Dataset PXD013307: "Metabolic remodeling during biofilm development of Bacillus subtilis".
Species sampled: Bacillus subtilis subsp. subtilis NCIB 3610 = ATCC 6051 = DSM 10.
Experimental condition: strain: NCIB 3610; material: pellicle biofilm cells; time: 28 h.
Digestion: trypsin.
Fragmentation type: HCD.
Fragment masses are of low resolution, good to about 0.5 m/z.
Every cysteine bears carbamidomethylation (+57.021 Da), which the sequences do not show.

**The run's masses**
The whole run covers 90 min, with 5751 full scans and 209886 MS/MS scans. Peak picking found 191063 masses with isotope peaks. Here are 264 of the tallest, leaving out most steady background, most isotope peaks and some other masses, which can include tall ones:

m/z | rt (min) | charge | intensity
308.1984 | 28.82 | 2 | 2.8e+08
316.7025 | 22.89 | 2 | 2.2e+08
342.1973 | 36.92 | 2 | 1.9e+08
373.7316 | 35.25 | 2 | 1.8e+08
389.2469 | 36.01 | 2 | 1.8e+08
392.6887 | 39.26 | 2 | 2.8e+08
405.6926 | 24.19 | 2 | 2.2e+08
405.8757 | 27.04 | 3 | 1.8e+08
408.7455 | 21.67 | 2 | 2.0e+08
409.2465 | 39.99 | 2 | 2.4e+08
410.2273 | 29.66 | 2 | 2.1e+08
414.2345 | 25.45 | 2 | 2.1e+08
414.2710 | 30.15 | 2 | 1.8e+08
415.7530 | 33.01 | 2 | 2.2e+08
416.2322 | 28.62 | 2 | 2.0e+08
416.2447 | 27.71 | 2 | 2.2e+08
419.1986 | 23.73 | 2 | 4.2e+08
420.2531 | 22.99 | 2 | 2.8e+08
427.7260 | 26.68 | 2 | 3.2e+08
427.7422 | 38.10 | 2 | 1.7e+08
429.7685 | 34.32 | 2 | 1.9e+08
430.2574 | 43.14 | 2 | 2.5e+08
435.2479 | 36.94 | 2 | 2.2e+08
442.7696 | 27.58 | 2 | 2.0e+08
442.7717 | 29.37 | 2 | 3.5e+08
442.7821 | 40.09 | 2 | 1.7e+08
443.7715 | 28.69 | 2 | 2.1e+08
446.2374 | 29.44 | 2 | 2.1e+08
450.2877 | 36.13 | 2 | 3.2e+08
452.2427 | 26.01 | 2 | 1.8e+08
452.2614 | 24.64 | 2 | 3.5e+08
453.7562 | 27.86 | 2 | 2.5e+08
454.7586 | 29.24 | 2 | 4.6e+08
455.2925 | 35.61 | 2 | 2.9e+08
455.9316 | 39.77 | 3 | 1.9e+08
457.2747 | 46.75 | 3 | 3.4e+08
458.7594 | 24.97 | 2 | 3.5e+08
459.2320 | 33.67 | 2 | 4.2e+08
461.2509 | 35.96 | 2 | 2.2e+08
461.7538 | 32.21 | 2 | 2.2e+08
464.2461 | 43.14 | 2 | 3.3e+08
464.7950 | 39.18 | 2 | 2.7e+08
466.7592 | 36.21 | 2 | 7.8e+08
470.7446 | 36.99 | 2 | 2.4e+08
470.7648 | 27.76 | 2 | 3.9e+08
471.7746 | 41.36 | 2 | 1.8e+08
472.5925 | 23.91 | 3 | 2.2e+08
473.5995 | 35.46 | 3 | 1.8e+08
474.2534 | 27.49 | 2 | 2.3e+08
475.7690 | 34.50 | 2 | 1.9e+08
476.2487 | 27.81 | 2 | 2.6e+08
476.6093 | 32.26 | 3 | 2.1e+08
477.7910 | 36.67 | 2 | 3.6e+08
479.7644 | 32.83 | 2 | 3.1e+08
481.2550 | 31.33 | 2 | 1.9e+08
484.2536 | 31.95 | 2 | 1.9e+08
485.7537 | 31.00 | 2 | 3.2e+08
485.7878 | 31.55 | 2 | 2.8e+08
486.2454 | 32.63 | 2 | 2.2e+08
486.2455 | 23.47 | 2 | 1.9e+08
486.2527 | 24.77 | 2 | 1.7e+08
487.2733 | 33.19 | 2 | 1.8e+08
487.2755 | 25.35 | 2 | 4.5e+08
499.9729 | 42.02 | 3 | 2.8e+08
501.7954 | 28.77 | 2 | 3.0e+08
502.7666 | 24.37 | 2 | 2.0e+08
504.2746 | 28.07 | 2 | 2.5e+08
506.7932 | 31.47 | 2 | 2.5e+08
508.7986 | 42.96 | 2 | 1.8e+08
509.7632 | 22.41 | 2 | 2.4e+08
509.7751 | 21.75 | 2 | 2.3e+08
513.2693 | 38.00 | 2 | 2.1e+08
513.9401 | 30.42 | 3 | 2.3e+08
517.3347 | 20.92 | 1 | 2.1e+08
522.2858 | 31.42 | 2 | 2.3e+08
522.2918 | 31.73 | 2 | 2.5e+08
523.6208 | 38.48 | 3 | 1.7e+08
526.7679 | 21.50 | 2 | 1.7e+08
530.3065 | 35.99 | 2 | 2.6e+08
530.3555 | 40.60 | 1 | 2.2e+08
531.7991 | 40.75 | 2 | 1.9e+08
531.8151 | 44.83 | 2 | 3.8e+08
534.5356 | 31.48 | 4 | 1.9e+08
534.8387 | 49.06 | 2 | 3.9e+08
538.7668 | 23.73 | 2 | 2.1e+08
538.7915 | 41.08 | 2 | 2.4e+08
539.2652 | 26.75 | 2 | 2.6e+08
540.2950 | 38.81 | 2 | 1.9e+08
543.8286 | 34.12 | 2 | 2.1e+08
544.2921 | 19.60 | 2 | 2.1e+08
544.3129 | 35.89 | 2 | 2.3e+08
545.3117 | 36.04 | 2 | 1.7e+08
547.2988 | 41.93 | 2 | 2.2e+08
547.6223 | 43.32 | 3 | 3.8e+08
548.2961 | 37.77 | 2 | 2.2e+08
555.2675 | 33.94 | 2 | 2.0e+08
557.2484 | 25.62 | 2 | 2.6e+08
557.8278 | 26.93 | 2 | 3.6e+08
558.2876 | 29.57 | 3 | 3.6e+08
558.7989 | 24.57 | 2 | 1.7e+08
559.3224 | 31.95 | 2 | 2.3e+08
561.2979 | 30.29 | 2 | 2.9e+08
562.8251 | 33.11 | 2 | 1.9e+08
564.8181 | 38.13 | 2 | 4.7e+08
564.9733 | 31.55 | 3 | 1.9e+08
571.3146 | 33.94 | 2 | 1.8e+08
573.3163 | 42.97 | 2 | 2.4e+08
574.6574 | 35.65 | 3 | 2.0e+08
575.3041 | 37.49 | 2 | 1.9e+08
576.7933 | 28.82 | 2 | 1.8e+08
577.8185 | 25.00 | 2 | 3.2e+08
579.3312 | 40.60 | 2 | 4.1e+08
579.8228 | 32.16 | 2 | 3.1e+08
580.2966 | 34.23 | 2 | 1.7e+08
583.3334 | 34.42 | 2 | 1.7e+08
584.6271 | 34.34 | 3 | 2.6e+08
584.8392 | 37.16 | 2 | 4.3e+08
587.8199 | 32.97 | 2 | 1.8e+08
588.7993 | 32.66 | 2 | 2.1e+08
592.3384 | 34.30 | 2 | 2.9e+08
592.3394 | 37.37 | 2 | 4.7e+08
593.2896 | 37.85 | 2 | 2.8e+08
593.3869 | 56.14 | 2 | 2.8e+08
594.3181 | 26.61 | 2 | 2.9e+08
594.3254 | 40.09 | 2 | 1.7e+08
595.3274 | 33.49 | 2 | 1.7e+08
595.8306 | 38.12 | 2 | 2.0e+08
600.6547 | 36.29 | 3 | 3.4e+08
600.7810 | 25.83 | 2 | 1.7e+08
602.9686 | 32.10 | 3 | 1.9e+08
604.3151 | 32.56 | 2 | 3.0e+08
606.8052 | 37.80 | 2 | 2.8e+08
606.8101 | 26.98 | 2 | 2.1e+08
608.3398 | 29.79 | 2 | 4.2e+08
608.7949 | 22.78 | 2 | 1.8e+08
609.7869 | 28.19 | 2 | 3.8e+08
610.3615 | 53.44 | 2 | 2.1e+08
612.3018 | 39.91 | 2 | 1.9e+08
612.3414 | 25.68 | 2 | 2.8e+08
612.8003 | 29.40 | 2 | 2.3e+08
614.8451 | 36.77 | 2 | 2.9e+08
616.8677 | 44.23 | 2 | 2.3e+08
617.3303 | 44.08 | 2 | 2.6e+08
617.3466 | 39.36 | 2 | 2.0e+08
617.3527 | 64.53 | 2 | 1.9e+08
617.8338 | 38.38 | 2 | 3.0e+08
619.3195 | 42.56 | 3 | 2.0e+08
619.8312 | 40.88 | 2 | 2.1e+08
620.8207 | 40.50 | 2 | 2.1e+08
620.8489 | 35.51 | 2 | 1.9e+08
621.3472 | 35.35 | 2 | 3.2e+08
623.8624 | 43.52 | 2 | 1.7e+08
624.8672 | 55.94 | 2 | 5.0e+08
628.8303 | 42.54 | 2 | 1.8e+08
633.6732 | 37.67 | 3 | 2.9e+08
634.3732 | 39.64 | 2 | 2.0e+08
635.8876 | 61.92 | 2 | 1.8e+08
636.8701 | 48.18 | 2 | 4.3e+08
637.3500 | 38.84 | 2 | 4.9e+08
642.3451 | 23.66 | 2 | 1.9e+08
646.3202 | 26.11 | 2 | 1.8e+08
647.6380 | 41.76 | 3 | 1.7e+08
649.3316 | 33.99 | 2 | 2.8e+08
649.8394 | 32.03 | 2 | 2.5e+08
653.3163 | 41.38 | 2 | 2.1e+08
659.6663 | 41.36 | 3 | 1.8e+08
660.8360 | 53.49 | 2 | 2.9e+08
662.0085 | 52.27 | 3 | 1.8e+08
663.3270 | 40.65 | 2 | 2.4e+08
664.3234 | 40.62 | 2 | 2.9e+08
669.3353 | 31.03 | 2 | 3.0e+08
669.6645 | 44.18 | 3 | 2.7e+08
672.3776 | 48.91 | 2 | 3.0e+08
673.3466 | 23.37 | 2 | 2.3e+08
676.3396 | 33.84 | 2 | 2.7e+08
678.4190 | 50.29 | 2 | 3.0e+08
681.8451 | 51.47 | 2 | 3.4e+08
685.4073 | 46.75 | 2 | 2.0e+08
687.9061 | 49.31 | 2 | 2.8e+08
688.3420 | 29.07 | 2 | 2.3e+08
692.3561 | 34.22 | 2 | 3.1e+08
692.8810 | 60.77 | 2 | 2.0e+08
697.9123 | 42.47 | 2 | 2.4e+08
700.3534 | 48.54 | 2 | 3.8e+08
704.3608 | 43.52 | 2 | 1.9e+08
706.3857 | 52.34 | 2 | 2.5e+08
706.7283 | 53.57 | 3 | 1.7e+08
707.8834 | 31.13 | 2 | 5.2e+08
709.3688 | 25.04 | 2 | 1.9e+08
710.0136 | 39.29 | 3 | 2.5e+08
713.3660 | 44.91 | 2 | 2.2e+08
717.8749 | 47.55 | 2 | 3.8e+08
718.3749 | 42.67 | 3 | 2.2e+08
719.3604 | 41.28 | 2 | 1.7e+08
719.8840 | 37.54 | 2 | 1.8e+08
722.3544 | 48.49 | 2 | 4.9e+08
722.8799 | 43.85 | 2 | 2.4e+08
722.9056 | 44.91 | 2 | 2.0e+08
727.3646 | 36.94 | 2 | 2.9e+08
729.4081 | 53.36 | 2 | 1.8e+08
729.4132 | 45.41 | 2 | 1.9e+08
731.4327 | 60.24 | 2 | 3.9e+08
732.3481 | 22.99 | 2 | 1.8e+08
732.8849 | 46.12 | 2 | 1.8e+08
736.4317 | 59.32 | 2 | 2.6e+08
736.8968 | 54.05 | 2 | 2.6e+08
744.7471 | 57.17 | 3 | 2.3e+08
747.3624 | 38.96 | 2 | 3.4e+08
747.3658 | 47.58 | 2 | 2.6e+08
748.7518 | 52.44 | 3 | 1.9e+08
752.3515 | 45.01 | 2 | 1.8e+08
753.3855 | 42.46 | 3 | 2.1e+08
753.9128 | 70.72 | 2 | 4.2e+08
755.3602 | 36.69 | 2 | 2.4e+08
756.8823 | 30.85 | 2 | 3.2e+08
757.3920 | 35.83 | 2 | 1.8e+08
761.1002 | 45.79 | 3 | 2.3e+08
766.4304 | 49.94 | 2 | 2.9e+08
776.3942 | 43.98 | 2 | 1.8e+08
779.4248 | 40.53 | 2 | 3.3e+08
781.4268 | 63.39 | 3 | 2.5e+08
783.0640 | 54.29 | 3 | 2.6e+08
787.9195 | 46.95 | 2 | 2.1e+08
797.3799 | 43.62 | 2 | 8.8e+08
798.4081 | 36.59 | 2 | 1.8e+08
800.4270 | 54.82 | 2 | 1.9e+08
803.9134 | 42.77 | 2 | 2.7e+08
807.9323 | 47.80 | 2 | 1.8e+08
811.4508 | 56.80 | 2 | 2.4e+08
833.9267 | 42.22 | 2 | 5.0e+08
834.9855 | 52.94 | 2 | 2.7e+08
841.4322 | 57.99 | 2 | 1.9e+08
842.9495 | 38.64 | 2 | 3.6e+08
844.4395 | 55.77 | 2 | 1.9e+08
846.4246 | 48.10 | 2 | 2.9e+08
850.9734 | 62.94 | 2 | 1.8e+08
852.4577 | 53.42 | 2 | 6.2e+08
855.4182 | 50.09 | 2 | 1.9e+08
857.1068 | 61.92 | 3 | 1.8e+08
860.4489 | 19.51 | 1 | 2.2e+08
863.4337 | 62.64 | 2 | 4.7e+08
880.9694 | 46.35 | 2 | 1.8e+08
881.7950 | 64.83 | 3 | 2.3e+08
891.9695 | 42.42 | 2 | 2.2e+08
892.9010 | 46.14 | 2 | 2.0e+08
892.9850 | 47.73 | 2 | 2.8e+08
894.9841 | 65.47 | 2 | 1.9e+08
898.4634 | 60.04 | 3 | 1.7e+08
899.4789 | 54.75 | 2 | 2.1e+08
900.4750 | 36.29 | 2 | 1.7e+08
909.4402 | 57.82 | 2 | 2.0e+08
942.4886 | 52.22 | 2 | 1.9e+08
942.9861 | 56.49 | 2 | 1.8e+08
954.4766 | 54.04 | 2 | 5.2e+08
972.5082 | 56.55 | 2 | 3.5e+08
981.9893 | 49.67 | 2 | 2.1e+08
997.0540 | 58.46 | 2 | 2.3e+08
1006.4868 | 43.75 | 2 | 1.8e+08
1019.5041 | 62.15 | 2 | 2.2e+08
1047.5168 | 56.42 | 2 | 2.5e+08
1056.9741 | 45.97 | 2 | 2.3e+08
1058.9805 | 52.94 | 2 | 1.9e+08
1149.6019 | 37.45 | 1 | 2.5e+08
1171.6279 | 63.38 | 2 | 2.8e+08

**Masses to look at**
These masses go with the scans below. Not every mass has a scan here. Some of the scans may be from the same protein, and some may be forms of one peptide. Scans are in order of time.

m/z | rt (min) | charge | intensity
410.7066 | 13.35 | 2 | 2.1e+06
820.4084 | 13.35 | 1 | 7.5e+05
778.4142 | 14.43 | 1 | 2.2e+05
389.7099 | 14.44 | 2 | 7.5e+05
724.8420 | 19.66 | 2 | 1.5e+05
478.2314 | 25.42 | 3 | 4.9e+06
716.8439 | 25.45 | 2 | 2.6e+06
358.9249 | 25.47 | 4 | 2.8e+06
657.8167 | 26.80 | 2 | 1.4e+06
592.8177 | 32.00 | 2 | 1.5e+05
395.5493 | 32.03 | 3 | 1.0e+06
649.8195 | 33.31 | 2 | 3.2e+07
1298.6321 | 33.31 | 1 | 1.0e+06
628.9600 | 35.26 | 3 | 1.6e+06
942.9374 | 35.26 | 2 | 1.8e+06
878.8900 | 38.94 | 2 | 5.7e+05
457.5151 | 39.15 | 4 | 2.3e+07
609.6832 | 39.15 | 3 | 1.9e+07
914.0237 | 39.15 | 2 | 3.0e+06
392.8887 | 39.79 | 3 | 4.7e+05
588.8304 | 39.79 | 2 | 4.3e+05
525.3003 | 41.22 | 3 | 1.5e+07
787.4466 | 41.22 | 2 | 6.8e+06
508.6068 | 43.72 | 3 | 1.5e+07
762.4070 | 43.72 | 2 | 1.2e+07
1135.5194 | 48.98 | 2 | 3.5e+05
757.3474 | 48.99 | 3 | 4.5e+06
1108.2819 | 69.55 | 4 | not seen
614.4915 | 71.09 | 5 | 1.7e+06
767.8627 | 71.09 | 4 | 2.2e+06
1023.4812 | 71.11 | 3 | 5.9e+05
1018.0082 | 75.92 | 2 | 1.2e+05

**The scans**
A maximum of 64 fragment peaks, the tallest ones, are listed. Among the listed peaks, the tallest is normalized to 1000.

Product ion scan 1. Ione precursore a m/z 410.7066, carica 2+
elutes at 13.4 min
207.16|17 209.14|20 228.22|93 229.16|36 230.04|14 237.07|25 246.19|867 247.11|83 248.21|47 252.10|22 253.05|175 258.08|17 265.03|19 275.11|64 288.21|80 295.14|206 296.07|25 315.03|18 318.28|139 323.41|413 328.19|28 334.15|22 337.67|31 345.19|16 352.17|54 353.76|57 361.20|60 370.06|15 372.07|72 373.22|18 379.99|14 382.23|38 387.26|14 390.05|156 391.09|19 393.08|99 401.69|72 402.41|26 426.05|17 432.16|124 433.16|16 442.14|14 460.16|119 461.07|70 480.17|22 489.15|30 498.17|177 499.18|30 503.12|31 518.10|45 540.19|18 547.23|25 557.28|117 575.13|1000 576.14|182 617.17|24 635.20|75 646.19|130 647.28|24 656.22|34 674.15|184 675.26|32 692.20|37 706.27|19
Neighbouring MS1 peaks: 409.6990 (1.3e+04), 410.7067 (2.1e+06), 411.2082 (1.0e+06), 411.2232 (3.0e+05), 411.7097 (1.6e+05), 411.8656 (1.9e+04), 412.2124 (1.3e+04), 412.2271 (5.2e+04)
Match: GGAHHDVK
How sure: 99%
Assignments:
y2-H2O	228.22
y2	246.19
b6²⁺	288.21
y5²⁺	318.28
y3	361.20
a5	432.16
b5	460.16
y4-H2O	480.17
y4	498.17
y4 iso1	499.18
b6-H2O	557.28
b6	575.13
b6 iso1	576.14
y5-H2O	617.17
y5	635.20
b7-H2O	656.22
b7	674.15
b7 iso1	675.26

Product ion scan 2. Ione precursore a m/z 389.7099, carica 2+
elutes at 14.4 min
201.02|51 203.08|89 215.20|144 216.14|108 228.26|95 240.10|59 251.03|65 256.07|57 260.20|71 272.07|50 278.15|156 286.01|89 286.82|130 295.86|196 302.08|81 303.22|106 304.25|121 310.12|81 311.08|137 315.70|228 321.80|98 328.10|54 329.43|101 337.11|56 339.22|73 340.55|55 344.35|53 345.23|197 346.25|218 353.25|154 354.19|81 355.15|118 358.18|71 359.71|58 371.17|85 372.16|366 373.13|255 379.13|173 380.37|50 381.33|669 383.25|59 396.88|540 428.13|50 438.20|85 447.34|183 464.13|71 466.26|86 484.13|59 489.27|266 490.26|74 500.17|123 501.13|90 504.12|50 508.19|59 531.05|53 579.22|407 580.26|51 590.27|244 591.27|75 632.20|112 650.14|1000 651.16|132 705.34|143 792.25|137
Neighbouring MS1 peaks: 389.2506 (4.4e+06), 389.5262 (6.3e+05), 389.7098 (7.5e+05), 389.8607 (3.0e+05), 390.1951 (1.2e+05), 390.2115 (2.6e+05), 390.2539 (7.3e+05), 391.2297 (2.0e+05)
Match: KAAETMK
How sure: 99%
Assignments:
y2-H2O	260.20
y2	278.15
y3	379.13
b4-NH3	383.25
b5-NH3	484.13
y4	508.19
y5	579.22
y5 iso1	580.26
b6	632.20
y6	650.14
y6 iso1	651.16

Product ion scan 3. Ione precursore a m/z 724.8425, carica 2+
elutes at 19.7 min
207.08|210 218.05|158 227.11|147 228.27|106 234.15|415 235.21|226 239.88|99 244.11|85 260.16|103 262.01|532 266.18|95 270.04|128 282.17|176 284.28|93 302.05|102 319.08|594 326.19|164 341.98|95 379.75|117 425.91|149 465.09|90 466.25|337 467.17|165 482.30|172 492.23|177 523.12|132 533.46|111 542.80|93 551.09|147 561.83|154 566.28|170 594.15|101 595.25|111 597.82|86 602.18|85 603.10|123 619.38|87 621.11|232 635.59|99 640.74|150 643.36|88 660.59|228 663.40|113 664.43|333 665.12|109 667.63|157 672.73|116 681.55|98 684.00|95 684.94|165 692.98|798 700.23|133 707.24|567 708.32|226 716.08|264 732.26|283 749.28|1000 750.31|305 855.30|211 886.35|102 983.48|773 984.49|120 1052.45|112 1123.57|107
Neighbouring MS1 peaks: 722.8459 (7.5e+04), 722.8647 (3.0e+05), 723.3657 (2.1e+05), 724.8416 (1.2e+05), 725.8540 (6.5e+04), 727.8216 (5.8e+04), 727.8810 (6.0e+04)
Match: NFGM(+15.99)PHPEGYRK
How sure: 99%
Assignments:
a2	234.15
b2-H2O	244.11
b2	262.01
b3-NH3	302.05
b3	319.08
y3 or b4	466.25
y8²⁺ or b9²⁺	492.23
y4	523.12
b6	700.23
precursor-H2O²⁺	716.08
y6	749.28
y6 iso1	750.31
y7	886.35
y8	983.48
y8 iso1	984.49

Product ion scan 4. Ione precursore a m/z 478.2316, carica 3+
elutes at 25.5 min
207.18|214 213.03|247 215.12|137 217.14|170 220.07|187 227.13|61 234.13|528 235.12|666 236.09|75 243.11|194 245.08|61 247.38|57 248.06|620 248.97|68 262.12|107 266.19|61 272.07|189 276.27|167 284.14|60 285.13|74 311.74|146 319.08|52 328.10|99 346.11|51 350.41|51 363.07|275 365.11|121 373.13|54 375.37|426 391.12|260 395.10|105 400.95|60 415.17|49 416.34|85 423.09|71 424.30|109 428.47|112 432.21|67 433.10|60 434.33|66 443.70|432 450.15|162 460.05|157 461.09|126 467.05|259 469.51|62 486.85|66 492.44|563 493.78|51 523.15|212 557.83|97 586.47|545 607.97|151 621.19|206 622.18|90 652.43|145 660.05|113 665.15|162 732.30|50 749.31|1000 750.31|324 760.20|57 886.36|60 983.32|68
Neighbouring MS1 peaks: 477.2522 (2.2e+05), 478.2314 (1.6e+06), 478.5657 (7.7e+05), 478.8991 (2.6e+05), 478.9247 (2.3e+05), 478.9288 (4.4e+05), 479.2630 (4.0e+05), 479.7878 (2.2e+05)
Against scan 3, the neutral mass is about 16.00 Da lighter. Shared peaks include scan 3's b2, b3, y4, y6, y7 and y8.
Match: NFGMPHPEGYRK
How sure: 99%
Assignments:
a2	234.13
b2	262.12
y2-H2O	285.13
b3	319.08
y6²⁺	375.37
b7²⁺	391.12
b4-H2O	432.21
y7²⁺	443.70
b4	450.15
y8²⁺	492.44
y4	523.15
y9²⁺	557.83
y10²⁺	586.47
y5	652.43
y11²⁺	660.05
y6-NH3	732.30
y6	749.31
y6 iso1	750.31
y7	886.36
y8	983.32

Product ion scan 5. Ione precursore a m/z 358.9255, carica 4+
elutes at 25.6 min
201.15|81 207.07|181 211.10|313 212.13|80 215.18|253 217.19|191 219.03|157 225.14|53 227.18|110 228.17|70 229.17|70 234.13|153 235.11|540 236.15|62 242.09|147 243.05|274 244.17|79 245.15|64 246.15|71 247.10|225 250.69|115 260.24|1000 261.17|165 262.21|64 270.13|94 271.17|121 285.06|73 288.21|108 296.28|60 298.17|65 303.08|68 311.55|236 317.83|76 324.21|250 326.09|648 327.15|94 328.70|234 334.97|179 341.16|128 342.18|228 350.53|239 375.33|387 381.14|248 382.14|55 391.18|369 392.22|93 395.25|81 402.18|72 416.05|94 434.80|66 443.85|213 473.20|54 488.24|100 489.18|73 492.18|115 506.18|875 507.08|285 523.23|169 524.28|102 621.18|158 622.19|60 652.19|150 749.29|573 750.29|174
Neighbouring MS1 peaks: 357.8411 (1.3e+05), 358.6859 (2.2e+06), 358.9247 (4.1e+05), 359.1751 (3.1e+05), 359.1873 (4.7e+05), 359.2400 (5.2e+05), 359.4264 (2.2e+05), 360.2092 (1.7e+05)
The same neutral mass as scan 4, in a different charge state and at about the same time. Shared peaks include scan 4's b7²⁺, y4, y5, y6, y6²⁺, y7²⁺ and y8²⁺.
Match: NFGMPHPEGYRK
How sure: 99%
Assignments:
y2	303.08
y6²⁺	375.33
b7²⁺	391.18
y7²⁺	443.85
y8²⁺	492.18
y4	523.23
y5	652.19
y6	749.29
y6 iso1	750.29

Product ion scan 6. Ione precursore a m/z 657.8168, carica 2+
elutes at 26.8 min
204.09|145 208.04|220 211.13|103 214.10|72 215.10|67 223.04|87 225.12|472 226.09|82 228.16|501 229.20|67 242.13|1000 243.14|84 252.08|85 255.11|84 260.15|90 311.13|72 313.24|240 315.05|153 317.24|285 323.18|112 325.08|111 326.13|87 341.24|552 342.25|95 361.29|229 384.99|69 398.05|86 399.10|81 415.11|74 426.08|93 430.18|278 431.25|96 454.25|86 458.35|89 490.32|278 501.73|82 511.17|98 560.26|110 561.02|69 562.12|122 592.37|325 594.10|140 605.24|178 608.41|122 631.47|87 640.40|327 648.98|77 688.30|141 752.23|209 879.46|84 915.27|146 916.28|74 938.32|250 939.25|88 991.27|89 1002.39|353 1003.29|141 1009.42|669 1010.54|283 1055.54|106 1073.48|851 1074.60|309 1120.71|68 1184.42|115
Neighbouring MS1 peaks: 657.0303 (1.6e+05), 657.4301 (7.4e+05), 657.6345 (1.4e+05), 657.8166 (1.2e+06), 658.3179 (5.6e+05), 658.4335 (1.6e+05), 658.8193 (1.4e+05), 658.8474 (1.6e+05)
Match: LQASYM(+15.99)DETLK
How sure: 99%
Assignments:
a2	214.10
b2-NH3	225.12
b2	242.13
y2	260.15
b3	313.24
y3	361.29
y7²⁺	458.35
y4	490.32
y8²⁺	501.73
y10-H2O²⁺	592.37
y5	605.24
precursor-H2O²⁺	648.98
y6	752.23
y7	915.27
y7 iso1	916.28
y8	1002.39
y8 iso1	1003.29
b9 or y9-H2O	1055.54
y9	1073.48
y9 iso1	1074.60
y10-NH3	1184.42

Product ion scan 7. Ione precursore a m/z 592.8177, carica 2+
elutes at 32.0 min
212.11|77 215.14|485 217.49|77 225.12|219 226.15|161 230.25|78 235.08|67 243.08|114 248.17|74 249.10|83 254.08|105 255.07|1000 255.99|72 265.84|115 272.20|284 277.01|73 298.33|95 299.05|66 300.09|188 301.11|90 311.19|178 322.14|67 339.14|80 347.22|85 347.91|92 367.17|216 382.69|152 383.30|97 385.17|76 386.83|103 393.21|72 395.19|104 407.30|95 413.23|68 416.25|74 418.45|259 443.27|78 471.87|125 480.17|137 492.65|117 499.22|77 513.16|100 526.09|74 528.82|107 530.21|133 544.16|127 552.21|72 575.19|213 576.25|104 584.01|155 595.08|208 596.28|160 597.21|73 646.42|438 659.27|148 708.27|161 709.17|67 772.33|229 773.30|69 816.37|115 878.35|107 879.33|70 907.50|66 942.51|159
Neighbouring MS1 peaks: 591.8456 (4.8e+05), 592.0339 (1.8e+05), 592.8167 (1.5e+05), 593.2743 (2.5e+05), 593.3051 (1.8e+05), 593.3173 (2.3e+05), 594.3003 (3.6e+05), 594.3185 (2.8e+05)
Match: ELGIIDHM(+15.99)IK
How sure: 90%
Assignments:
a2	215.14
b2-H2O	225.12
b2	243.08
a3	272.20
b3	300.09
a4	385.17
y6²⁺	386.83
b4-H2O	395.19
y3	407.30
b4	413.23
y7²⁺	443.27
y8²⁺	471.87
y4	544.16
precursor-H2O²⁺	584.01
y5	659.27
y6	772.33
y6 iso1	773.30
b8-H2O	907.50
y8	942.51

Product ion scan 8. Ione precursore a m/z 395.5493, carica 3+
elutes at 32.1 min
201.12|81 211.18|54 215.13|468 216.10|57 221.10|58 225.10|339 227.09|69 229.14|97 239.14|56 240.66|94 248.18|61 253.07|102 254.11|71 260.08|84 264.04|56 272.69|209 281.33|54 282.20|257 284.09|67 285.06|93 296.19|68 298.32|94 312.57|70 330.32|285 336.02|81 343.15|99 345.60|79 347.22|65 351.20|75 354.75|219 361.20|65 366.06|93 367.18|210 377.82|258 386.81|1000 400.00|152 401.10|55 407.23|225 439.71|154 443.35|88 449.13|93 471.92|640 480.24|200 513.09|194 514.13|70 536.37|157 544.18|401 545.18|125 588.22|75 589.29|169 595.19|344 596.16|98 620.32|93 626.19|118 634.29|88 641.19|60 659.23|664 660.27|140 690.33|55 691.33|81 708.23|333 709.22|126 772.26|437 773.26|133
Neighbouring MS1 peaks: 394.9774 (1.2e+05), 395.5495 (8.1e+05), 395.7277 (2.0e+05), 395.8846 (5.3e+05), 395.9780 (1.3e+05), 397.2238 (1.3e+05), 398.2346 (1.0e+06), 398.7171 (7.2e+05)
Same neutral mass as scan 7, at another charge and at about the same time. Shared peaks include scan 7's y3, y4, y5, y6, y6²⁺, y7²⁺ and y8²⁺.
Match: ELGIIDHM(+15.99)IK
How sure: 99%
Assignments:
a2	215.13
b2-H2O	225.10
y2	260.08
y4²⁺	272.69
y5²⁺	330.32
y6²⁺	386.81
y3	407.23
y7²⁺	443.35
y8²⁺	471.92
y4	544.18
y4 iso1	545.18
y5	659.23
y5 iso1	660.27
y6	772.26
y6 iso1	773.26

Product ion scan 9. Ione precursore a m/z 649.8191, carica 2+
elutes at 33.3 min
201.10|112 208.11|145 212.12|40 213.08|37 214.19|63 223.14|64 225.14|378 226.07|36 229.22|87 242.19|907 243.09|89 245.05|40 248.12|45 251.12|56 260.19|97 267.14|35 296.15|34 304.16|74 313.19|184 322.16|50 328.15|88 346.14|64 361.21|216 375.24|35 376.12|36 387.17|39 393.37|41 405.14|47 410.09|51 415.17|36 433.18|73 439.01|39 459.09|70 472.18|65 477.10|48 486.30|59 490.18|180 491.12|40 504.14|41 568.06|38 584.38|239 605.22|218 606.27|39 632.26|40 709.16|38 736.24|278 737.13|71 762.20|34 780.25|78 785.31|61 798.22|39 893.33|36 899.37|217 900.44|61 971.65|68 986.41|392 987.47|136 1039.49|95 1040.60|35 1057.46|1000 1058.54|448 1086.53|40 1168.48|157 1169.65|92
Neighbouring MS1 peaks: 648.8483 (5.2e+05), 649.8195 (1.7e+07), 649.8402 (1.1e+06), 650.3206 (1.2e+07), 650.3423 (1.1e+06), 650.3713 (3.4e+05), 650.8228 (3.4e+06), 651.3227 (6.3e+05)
Relative to scan 6, the neutral mass is about 16.00 Da lighter. Shared peaks include scan 6's b3, y2, y3, y4 and y5. Shifted by that mass: that scan's y6 to 736.24, y7 to 899.37, y8 to 986.41, y9 to 1057.46.
Match: LQASYMDETLK
How sure: 99%
Assignments:
a2	214.19
b2-NH3	225.14
b2 or y2-H2O	242.19
y2	260.19
b3-NH3	296.15
b3	313.19
y3	361.21
y4-H2O	472.18
y4	490.18
y4 iso1	491.12
y10-H2O²⁺	584.38
y5	605.22
y5 iso1	606.27
y6	736.24
y6 iso1	737.13
y7	899.37
y7 iso1	900.44
y8	986.41
y8 iso1	987.47
b9 or y9-H2O	1039.49
y9	1057.46
y9 iso1	1058.54
y10-NH3	1168.48
y10-NH3 iso1	1169.65

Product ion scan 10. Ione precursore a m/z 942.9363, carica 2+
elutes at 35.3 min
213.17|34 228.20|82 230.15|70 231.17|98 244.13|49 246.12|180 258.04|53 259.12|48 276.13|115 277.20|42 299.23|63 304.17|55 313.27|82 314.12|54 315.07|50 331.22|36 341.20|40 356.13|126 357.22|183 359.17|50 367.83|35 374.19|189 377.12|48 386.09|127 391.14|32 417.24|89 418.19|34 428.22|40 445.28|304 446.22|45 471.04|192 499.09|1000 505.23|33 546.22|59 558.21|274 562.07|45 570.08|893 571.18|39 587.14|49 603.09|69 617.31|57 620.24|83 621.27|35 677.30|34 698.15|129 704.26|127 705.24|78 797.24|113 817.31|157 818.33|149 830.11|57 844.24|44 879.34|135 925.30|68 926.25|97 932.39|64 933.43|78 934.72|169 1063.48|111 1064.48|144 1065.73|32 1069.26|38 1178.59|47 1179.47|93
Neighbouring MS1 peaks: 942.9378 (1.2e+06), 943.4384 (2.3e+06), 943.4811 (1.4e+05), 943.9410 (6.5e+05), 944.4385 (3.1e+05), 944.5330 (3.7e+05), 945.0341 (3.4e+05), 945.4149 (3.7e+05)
Match: KFTQDSDMDLSAEIER
How sure: 99%
Assignments:
b2-H2O	258.04
b2	276.13
y2	304.17
b3-H2O	359.17
b3	377.12
y3	417.24
y3 iso1	418.19
b4	505.23
y4	546.22
y5	617.31
b5	620.24
b5 iso1	621.27
y6	704.26
y7	817.31
y15²⁺	879.34
y8	932.39
precursor-NH3²⁺	934.72
y9	1063.48
y10	1178.59

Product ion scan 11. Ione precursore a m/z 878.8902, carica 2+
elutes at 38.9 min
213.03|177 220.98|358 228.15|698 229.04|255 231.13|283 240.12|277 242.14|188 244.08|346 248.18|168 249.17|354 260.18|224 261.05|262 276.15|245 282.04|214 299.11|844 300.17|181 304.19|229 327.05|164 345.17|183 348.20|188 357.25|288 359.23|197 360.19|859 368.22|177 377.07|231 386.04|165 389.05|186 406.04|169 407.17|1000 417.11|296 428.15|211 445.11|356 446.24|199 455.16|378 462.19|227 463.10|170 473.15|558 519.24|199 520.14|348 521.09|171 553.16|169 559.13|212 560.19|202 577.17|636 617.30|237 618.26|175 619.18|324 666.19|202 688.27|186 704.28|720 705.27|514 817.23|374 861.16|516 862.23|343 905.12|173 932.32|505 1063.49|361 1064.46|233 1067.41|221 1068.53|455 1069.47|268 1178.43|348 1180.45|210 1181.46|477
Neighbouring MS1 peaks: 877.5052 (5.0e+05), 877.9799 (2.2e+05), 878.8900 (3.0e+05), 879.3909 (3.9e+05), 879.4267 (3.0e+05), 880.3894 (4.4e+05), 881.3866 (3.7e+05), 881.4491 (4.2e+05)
Against scan 10, this peptide measures about 128.09 Da lighter. Shared peaks include that scan's y2, y3, y5, y6, y7, y8, y9 and y10. Moved by the same mass: that scan's b3 to 249.17 (b2 here), b4 to 377.07 (b3 here).
Match: FTQDSDMDLSAEIER
How sure: 99%
Assignments:
a2	220.98
b2-H2O	231.13
b2	249.17
y2	304.19
b3-H2O	359.23
b3	377.07
y3	417.11
y5	617.30
a6	666.19
y6	704.28
y7	817.23
y8	932.32
y9	1063.49
y9 iso1	1064.46
y10	1178.43

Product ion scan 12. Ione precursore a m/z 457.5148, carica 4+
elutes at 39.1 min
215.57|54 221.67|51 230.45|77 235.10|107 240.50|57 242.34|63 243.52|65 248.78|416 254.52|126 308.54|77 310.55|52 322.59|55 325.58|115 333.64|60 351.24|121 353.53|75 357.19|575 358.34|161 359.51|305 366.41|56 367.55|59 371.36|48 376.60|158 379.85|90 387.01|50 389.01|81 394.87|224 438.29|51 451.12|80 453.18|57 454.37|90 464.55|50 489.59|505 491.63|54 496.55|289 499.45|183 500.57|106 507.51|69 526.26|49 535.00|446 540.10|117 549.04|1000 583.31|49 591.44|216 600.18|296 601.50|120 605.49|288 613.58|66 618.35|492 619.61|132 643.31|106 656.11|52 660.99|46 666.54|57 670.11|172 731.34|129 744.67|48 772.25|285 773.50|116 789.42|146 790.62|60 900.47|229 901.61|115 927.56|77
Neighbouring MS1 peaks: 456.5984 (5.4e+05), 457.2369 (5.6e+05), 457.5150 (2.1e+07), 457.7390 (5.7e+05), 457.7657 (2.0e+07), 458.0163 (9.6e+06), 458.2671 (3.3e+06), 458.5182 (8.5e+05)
Match: PRLEFEKPVIELQTK
How sure: 99%
Assignments:
b4²⁺	248.78
b3	367.55
b6²⁺	387.01
b7²⁺	451.12
y8²⁺	464.55
y4	489.59
b4	496.55
b8²⁺	499.45
b9-H2O²⁺	540.10
b9²⁺	549.04
y5-NH3	601.50
b10²⁺	605.49
y5	618.35
b5	643.31
y11²⁺	666.54
b11²⁺	670.11
y12²⁺ or y6	731.34
b7	900.47
b7 iso1	901.61
y8	927.56

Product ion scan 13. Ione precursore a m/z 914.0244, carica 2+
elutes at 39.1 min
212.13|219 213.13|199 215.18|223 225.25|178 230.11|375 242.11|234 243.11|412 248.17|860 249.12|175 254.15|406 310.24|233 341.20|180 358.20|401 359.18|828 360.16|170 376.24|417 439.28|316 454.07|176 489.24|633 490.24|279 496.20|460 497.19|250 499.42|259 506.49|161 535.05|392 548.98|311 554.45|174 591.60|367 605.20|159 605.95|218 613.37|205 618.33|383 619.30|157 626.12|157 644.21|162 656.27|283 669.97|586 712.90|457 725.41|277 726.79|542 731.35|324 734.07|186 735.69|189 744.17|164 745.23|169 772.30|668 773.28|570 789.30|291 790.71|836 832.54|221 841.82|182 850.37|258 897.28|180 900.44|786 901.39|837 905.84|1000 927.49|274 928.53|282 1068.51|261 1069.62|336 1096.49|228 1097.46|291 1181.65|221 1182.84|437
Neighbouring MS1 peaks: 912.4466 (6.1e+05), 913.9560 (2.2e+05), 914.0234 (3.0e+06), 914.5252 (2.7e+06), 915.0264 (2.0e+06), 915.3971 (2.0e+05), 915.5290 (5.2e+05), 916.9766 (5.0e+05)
Same neutral mass as scan 12, in a different charge state and at about the same time. Shared peaks include scan 12's b4, b7, b8²⁺, b9²⁺, b11²⁺, y4, y5 and y8.
Match: PRLEFEKPVIELQTK
How sure: 99%
Assignments:
y2	248.17
b2	254.15
y3	376.24
y4	489.24
y4 iso1	490.24
b4	496.20
b8²⁺	499.42
b9²⁺	548.98
y5	618.33
y5 iso1	619.30
b11²⁺	669.97
y6	731.35
b6	772.30
b7	900.44
y8	927.49
b9	1096.49
a10	1181.65

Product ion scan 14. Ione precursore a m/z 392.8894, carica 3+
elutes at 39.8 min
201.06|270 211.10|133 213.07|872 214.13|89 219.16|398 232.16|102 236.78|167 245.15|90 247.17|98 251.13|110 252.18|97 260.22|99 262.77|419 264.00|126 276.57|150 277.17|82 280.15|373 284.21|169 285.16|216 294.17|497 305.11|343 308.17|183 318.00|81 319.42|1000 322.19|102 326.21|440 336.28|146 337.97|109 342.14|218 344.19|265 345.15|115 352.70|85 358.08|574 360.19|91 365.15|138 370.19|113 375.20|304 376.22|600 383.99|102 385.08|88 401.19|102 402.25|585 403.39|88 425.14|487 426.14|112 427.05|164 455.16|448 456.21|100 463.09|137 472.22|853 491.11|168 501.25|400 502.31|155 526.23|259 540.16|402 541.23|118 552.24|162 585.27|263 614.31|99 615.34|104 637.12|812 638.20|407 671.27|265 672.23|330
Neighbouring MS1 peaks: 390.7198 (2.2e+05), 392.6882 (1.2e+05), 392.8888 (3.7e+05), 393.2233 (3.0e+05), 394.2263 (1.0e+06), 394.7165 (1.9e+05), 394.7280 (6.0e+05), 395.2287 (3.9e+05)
Match: FHGLPVTVIGH
How sure: 99%
Assignments:
y2	213.07
b5²⁺	276.57
b2	285.16
y3 or b6²⁺	326.21
b3	342.14
y4	425.14
b4	455.16
b4 iso1	456.21
y5	526.23
b5	552.24

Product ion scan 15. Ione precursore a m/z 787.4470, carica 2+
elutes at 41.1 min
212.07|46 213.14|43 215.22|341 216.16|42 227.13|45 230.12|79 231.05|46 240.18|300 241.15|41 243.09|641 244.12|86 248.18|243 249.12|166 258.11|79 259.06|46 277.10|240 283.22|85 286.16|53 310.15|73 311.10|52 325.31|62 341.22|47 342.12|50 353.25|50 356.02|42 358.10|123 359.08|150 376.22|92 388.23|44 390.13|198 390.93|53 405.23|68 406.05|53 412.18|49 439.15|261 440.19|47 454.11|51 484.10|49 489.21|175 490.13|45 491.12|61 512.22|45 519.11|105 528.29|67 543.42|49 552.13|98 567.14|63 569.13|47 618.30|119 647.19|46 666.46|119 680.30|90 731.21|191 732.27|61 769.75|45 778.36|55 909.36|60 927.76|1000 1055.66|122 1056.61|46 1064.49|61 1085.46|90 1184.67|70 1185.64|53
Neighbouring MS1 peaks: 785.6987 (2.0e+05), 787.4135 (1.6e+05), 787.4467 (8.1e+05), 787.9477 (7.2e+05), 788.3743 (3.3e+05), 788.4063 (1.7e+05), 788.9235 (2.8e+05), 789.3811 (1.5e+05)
Relative to scan 12, the neutral mass is about 253.15 Da lighter. Shared peaks include that scan's y4, y5, y8 and y11²⁺. Shifted by that mass: that scan's b4 to 243.09 (b2 here), b5 to 390.13 (b3 here), b7 to 647.19 (b5 here).
Match: LEFEKPVIELQTK
How sure: 99%
Assignments:
a2	215.22
y2-H2O	230.12
b2	243.09
y2	248.18
y3-H2O	358.10
y3-NH3	359.08
y3	376.22
b3	390.13
y4	489.21
y4 iso1	490.13
a4	491.12
b4	519.11
y9²⁺	528.29
y5	618.30
b5	647.19
y11²⁺	666.46
y6 or y12²⁺	731.21
precursor-H2O²⁺	778.36
y8	927.76
y9	1055.66
y9 iso1	1056.61
b9	1085.46
y10	1184.67
y10 iso1	1185.64

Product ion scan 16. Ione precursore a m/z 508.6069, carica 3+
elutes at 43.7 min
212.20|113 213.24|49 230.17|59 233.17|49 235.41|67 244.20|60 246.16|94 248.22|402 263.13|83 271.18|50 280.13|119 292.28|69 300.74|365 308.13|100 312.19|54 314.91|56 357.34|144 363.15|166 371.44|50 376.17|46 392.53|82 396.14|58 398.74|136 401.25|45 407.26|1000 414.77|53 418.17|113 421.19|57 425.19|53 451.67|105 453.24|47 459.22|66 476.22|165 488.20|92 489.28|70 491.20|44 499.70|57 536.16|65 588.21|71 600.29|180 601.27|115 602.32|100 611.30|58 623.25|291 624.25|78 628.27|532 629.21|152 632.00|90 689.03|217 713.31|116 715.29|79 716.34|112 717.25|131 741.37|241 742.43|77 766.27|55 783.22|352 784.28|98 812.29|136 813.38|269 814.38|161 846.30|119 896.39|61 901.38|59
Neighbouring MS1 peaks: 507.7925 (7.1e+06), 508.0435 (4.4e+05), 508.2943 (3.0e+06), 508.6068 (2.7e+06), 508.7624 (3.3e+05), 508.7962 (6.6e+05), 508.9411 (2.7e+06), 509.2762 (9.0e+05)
Match: FNRPIICFIDTK
How sure: 99%
Assignments:
y2	248.22
y5²⁺	312.19
y3	363.15
y6²⁺	392.53
b3	418.17
b7²⁺	451.67
y4-NH3	459.22
y4	476.22
a5	600.29
b5-NH3	611.30
y5	623.25
y5 iso1	624.25
b5	628.27
b5 iso1	629.21
y10²⁺	632.00
y11²⁺	689.03
b6	741.37
b6 iso1	742.43
y6-NH3	766.27
y6	783.22
y6 iso1	784.28
y7	896.39
b7	901.38

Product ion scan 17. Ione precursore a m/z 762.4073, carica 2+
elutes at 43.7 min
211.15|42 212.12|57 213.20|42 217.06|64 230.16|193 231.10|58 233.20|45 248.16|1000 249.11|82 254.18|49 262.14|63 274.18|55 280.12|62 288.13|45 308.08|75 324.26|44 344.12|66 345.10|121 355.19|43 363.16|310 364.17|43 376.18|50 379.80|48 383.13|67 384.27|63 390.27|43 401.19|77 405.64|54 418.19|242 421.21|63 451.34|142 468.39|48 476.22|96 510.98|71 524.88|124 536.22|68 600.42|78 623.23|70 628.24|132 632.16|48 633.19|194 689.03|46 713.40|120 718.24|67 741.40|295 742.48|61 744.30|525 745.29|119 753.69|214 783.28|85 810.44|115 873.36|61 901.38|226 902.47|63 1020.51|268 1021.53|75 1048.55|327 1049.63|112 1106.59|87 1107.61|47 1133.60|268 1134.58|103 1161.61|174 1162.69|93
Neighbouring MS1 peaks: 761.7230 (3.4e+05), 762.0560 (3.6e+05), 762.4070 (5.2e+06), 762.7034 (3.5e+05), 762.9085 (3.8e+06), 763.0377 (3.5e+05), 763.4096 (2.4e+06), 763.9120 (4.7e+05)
Same neutral mass as scan 16, in a different charge state and at about the same time. Recurring here: scan 16's b7, b7²⁺, y2, y3, y4, y5, y6 and y11²⁺.
Match: FNRPIICFIDTK
How sure: 99%
Assignments:
y2-H2O	230.16
y2	248.16
b2	262.14
y3-H2O	345.10
y3	363.16
y3 iso1	364.17
a3	390.27
b3-NH3	401.19
b3	418.19
b7²⁺	451.34
y4	476.22
b8²⁺	524.88
a5	600.42
y5	623.23
b5	628.24
y11²⁺	689.03
a6	713.40
b6	741.40
b6 iso1	742.48
precursor-H2O²⁺	753.69
y6	783.28
b7	901.38
b7 iso1	902.47
a8	1020.51
b8	1048.55
b8 iso1	1049.63
y9	1106.59
y9 iso1	1107.61
a9	1133.60
b9	1161.61
b9 iso1	1162.69

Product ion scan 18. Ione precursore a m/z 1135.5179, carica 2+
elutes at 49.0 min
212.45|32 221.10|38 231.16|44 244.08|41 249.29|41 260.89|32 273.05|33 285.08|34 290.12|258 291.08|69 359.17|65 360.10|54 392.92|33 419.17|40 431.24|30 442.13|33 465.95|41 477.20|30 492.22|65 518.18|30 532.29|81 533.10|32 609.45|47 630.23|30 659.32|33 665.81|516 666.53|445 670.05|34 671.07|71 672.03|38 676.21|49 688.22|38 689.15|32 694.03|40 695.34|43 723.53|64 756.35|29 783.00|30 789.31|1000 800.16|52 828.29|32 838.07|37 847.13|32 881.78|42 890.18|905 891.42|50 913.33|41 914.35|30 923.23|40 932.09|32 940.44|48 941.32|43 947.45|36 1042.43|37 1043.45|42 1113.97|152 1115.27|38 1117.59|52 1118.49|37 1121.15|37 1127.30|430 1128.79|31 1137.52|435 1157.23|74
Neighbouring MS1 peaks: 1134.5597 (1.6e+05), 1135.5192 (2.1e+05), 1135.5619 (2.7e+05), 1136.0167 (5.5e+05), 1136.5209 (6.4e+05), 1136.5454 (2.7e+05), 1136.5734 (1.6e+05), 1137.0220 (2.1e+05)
Match: FTQDSDMDLSAEIERLEDR
How sure: 99%
Assignments:
a2	221.10
b2-H2O	231.16
b2	249.29
y2-NH3	273.05
y2	290.12
b3-H2O	359.17
y3	419.17
b4	492.22
y4	532.29
y4 iso1	533.10
y11²⁺	665.81
b6-H2O	676.21
y13²⁺	789.31
y15²⁺	890.18
b8-NH3	923.23
b8	940.44
y8-NH3	1042.43

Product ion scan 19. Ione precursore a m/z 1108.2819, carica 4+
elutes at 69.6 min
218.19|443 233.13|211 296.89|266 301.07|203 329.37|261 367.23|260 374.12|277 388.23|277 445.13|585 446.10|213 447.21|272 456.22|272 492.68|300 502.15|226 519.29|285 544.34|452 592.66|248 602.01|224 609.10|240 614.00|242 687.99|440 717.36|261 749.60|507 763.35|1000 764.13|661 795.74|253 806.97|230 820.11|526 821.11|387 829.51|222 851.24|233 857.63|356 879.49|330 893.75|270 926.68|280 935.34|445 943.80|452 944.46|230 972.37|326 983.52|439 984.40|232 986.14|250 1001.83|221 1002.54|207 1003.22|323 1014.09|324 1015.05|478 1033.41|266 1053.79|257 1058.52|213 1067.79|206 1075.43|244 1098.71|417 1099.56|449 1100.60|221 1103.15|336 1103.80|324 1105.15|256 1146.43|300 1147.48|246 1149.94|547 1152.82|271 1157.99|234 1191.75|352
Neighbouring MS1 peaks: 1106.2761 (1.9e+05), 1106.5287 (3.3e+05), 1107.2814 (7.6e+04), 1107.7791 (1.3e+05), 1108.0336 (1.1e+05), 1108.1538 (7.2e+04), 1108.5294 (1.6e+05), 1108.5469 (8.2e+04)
Match: LADRPTTLDYIEHLFTDFFECHGDRAYGDDEAIVGGIAK selected as M+2
How sure: 99%
Assignments:
y2	218.19
y7²⁺	329.37
y4	388.23
y5	445.13
y5 iso1	446.10
b4	456.22
y6	544.34
b13²⁺	763.35
b14²⁺	820.11
y9	857.63
b15²⁺	893.75
y10	972.37
b9	983.52
b9 iso1	984.40
y19²⁺	1002.54
b10	1146.43
b10 iso1	1147.48

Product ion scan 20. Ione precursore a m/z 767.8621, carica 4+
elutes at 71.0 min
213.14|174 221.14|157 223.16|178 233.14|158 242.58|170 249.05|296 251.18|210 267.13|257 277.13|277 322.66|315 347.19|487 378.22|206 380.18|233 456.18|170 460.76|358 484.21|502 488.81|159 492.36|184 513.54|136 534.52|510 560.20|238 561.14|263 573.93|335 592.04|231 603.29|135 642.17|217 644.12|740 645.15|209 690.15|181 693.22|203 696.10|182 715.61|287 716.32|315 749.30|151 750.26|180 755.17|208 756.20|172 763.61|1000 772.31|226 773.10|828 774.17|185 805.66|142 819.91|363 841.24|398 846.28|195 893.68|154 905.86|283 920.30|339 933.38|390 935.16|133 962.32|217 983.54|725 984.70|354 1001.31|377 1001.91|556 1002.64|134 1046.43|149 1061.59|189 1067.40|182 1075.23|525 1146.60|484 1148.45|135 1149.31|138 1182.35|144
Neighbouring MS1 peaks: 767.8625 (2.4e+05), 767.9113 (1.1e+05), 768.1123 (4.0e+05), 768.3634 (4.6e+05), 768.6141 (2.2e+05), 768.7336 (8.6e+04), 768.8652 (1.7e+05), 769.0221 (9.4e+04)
Match: LADRPTTLDYIEHLFTDFFECHGDR
How sure: 99%
Assignments:
y4²⁺	242.58
b5²⁺	277.13
y5²⁺	322.66
y3	347.19
b7²⁺	378.22
b4	456.18
y7²⁺	460.76
y4	484.21
b9²⁺	492.36
y13³⁺	561.14
b10²⁺	573.93
y5	644.12
y5 iso1	645.15
y16³⁺	696.10
y12²⁺ or y18³⁺	772.31
b14²⁺	819.91
y13²⁺	841.24
b15²⁺	893.68
y14²⁺	905.86
y7	920.30
b16-H2O²⁺	935.16
y23³⁺ or y15²⁺	962.32
b9	983.54
b9 iso1	984.70
b17²⁺	1001.91
y8	1067.40
b18²⁺	1075.23
b10	1146.60
b19²⁺ or y18-H2O²⁺	1148.45
y9	1182.35

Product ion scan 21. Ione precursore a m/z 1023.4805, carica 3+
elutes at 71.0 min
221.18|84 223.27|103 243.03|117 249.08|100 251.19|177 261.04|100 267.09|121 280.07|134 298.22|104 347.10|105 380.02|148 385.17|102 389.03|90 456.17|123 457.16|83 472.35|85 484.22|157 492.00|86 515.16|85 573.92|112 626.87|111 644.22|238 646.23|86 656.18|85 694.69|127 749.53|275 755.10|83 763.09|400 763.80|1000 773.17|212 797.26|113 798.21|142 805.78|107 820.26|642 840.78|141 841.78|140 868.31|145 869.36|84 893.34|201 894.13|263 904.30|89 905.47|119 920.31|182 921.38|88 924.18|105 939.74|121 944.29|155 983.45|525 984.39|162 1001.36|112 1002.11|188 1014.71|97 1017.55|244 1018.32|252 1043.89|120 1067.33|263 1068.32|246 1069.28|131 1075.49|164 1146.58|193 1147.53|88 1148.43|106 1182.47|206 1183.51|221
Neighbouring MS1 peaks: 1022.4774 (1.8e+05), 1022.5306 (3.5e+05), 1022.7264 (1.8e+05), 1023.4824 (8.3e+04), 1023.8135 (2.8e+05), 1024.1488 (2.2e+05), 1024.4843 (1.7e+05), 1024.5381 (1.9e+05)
The same neutral mass as scan 20, at another charge and at about the same time. Shared peaks include scan 20's y3, y4, y5, y7, y8, y9, y13²⁺ and y14²⁺.
Match: LADRPTTLDYIEHLFTDFFECHGDR
How sure: 99%
Assignments:
y3	347.10
b4	456.17
y4	484.22
b10²⁺	573.92
y5	644.22
b13²⁺	763.80
y6	773.17
b14²⁺	820.26
y13²⁺	840.78
b15²⁺	893.34
y14²⁺	905.47
y7	920.31
y7 iso1	921.38
b9	983.45
b9 iso1	984.39
b17²⁺	1001.36
precursor-H2O³⁺	1017.55
y16²⁺	1043.89
y8	1067.33
b18²⁺	1075.49
b10	1146.58
b10 iso1	1147.53
b19²⁺ or y18-H2O²⁺	1148.43
y9	1182.47

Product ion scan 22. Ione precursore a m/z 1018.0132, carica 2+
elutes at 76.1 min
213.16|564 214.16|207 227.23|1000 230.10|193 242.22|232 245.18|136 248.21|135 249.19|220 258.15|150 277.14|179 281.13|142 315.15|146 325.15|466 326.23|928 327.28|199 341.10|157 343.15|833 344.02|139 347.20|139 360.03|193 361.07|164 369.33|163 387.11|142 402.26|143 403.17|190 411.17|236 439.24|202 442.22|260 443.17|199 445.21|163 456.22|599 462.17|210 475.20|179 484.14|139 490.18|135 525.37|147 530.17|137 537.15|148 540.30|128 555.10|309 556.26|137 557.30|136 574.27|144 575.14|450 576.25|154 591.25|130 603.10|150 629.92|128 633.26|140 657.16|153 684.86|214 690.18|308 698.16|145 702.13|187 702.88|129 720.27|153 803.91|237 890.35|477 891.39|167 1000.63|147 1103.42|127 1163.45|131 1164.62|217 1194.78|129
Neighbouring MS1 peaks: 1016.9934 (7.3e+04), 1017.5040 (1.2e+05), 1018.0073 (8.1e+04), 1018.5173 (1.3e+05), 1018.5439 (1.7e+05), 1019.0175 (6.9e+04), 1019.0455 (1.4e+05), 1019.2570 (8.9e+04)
Match: AGEGSFQVNDGKLTGTINAR
How sure: 30%
Assignments:
a3	230.10
b3	258.15
b4	315.15
y3-NH3	343.15
y3	360.03
b5	402.26
y4-NH3	456.22
y5	574.27
b9	890.35
b9 iso1	891.39

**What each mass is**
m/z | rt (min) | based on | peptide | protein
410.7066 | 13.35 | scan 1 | GGAHHDVK | accA
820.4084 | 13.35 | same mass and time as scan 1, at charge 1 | GGAHHDVK | accA
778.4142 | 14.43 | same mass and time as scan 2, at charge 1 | KAAETMK | accA
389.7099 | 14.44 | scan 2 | KAAETMK | accA
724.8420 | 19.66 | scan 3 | NFGM(+15.99)PHPEGYRK | accA
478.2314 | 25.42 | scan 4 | NFGMPHPEGYRK | accA
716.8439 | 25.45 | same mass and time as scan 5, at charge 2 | NFGMPHPEGYRK | accA
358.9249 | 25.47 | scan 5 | NFGMPHPEGYRK | accA
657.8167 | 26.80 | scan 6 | LQASYM(+15.99)DETLK | accA
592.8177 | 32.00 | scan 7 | ELGIIDHM(+15.99)IK | accA
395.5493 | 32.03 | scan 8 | ELGIIDHM(+15.99)IK | accA
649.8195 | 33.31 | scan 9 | LQASYMDETLK | accA
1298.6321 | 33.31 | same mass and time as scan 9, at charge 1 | LQASYMDETLK | accA
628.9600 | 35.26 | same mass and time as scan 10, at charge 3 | KFTQDSDMDLSAEIER | accA
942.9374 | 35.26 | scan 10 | KFTQDSDMDLSAEIER | accA
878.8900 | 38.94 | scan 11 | FTQDSDMDLSAEIER | accA
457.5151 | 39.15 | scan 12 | PRLEFEKPVIELQTK | accA
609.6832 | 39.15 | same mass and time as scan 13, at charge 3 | PRLEFEKPVIELQTK | accA
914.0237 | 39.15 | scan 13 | PRLEFEKPVIELQTK | accA
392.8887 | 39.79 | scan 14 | FHGLPVTVIGH | accA
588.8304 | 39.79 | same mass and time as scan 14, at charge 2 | FHGLPVTVIGH | accA
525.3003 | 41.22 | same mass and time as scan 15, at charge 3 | LEFEKPVIELQTK | accA
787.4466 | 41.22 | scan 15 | LEFEKPVIELQTK | accA
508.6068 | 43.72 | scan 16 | FNRPIICFIDTK | accA
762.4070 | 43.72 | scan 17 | FNRPIICFIDTK | accA
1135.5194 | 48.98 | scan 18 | FTQDSDMDLSAEIERLEDR | accA
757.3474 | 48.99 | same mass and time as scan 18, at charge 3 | FTQDSDMDLSAEIERLEDR | accA
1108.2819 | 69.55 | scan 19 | LADRPTTLDYIEHLFTDFFECHGDRAYGDDEAIVGGIAK selected as M+2 | accA
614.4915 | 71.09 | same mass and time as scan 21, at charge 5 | LADRPTTLDYIEHLFTDFFECHGDR | accA
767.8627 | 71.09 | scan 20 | LADRPTTLDYIEHLFTDFFECHGDR | accA
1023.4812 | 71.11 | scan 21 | LADRPTTLDYIEHLFTDFFECHGDR | accA
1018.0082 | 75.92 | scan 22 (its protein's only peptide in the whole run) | AGEGSFQVNDGKLTGTINAR (only a guess) | Alpha-amylase (D7PVG4), if the peptide is right (rests on one peptide)

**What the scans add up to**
- Scans 1, 2, 3, 4, 5, 6, 7, 8, 9, 10, 11, 12, 13, 14, 15, 16, 17, 18, 19, 20 and 21: 14 peptides of Acetyl-coenzyme A carboxylase carboxyl transferase subunit alpha (accA, O34847). These scans cover residues 3-17, 23-42, 65-114, 127-138, 149-160, 242-248, 256-265 and 269-287 of its 325 residues.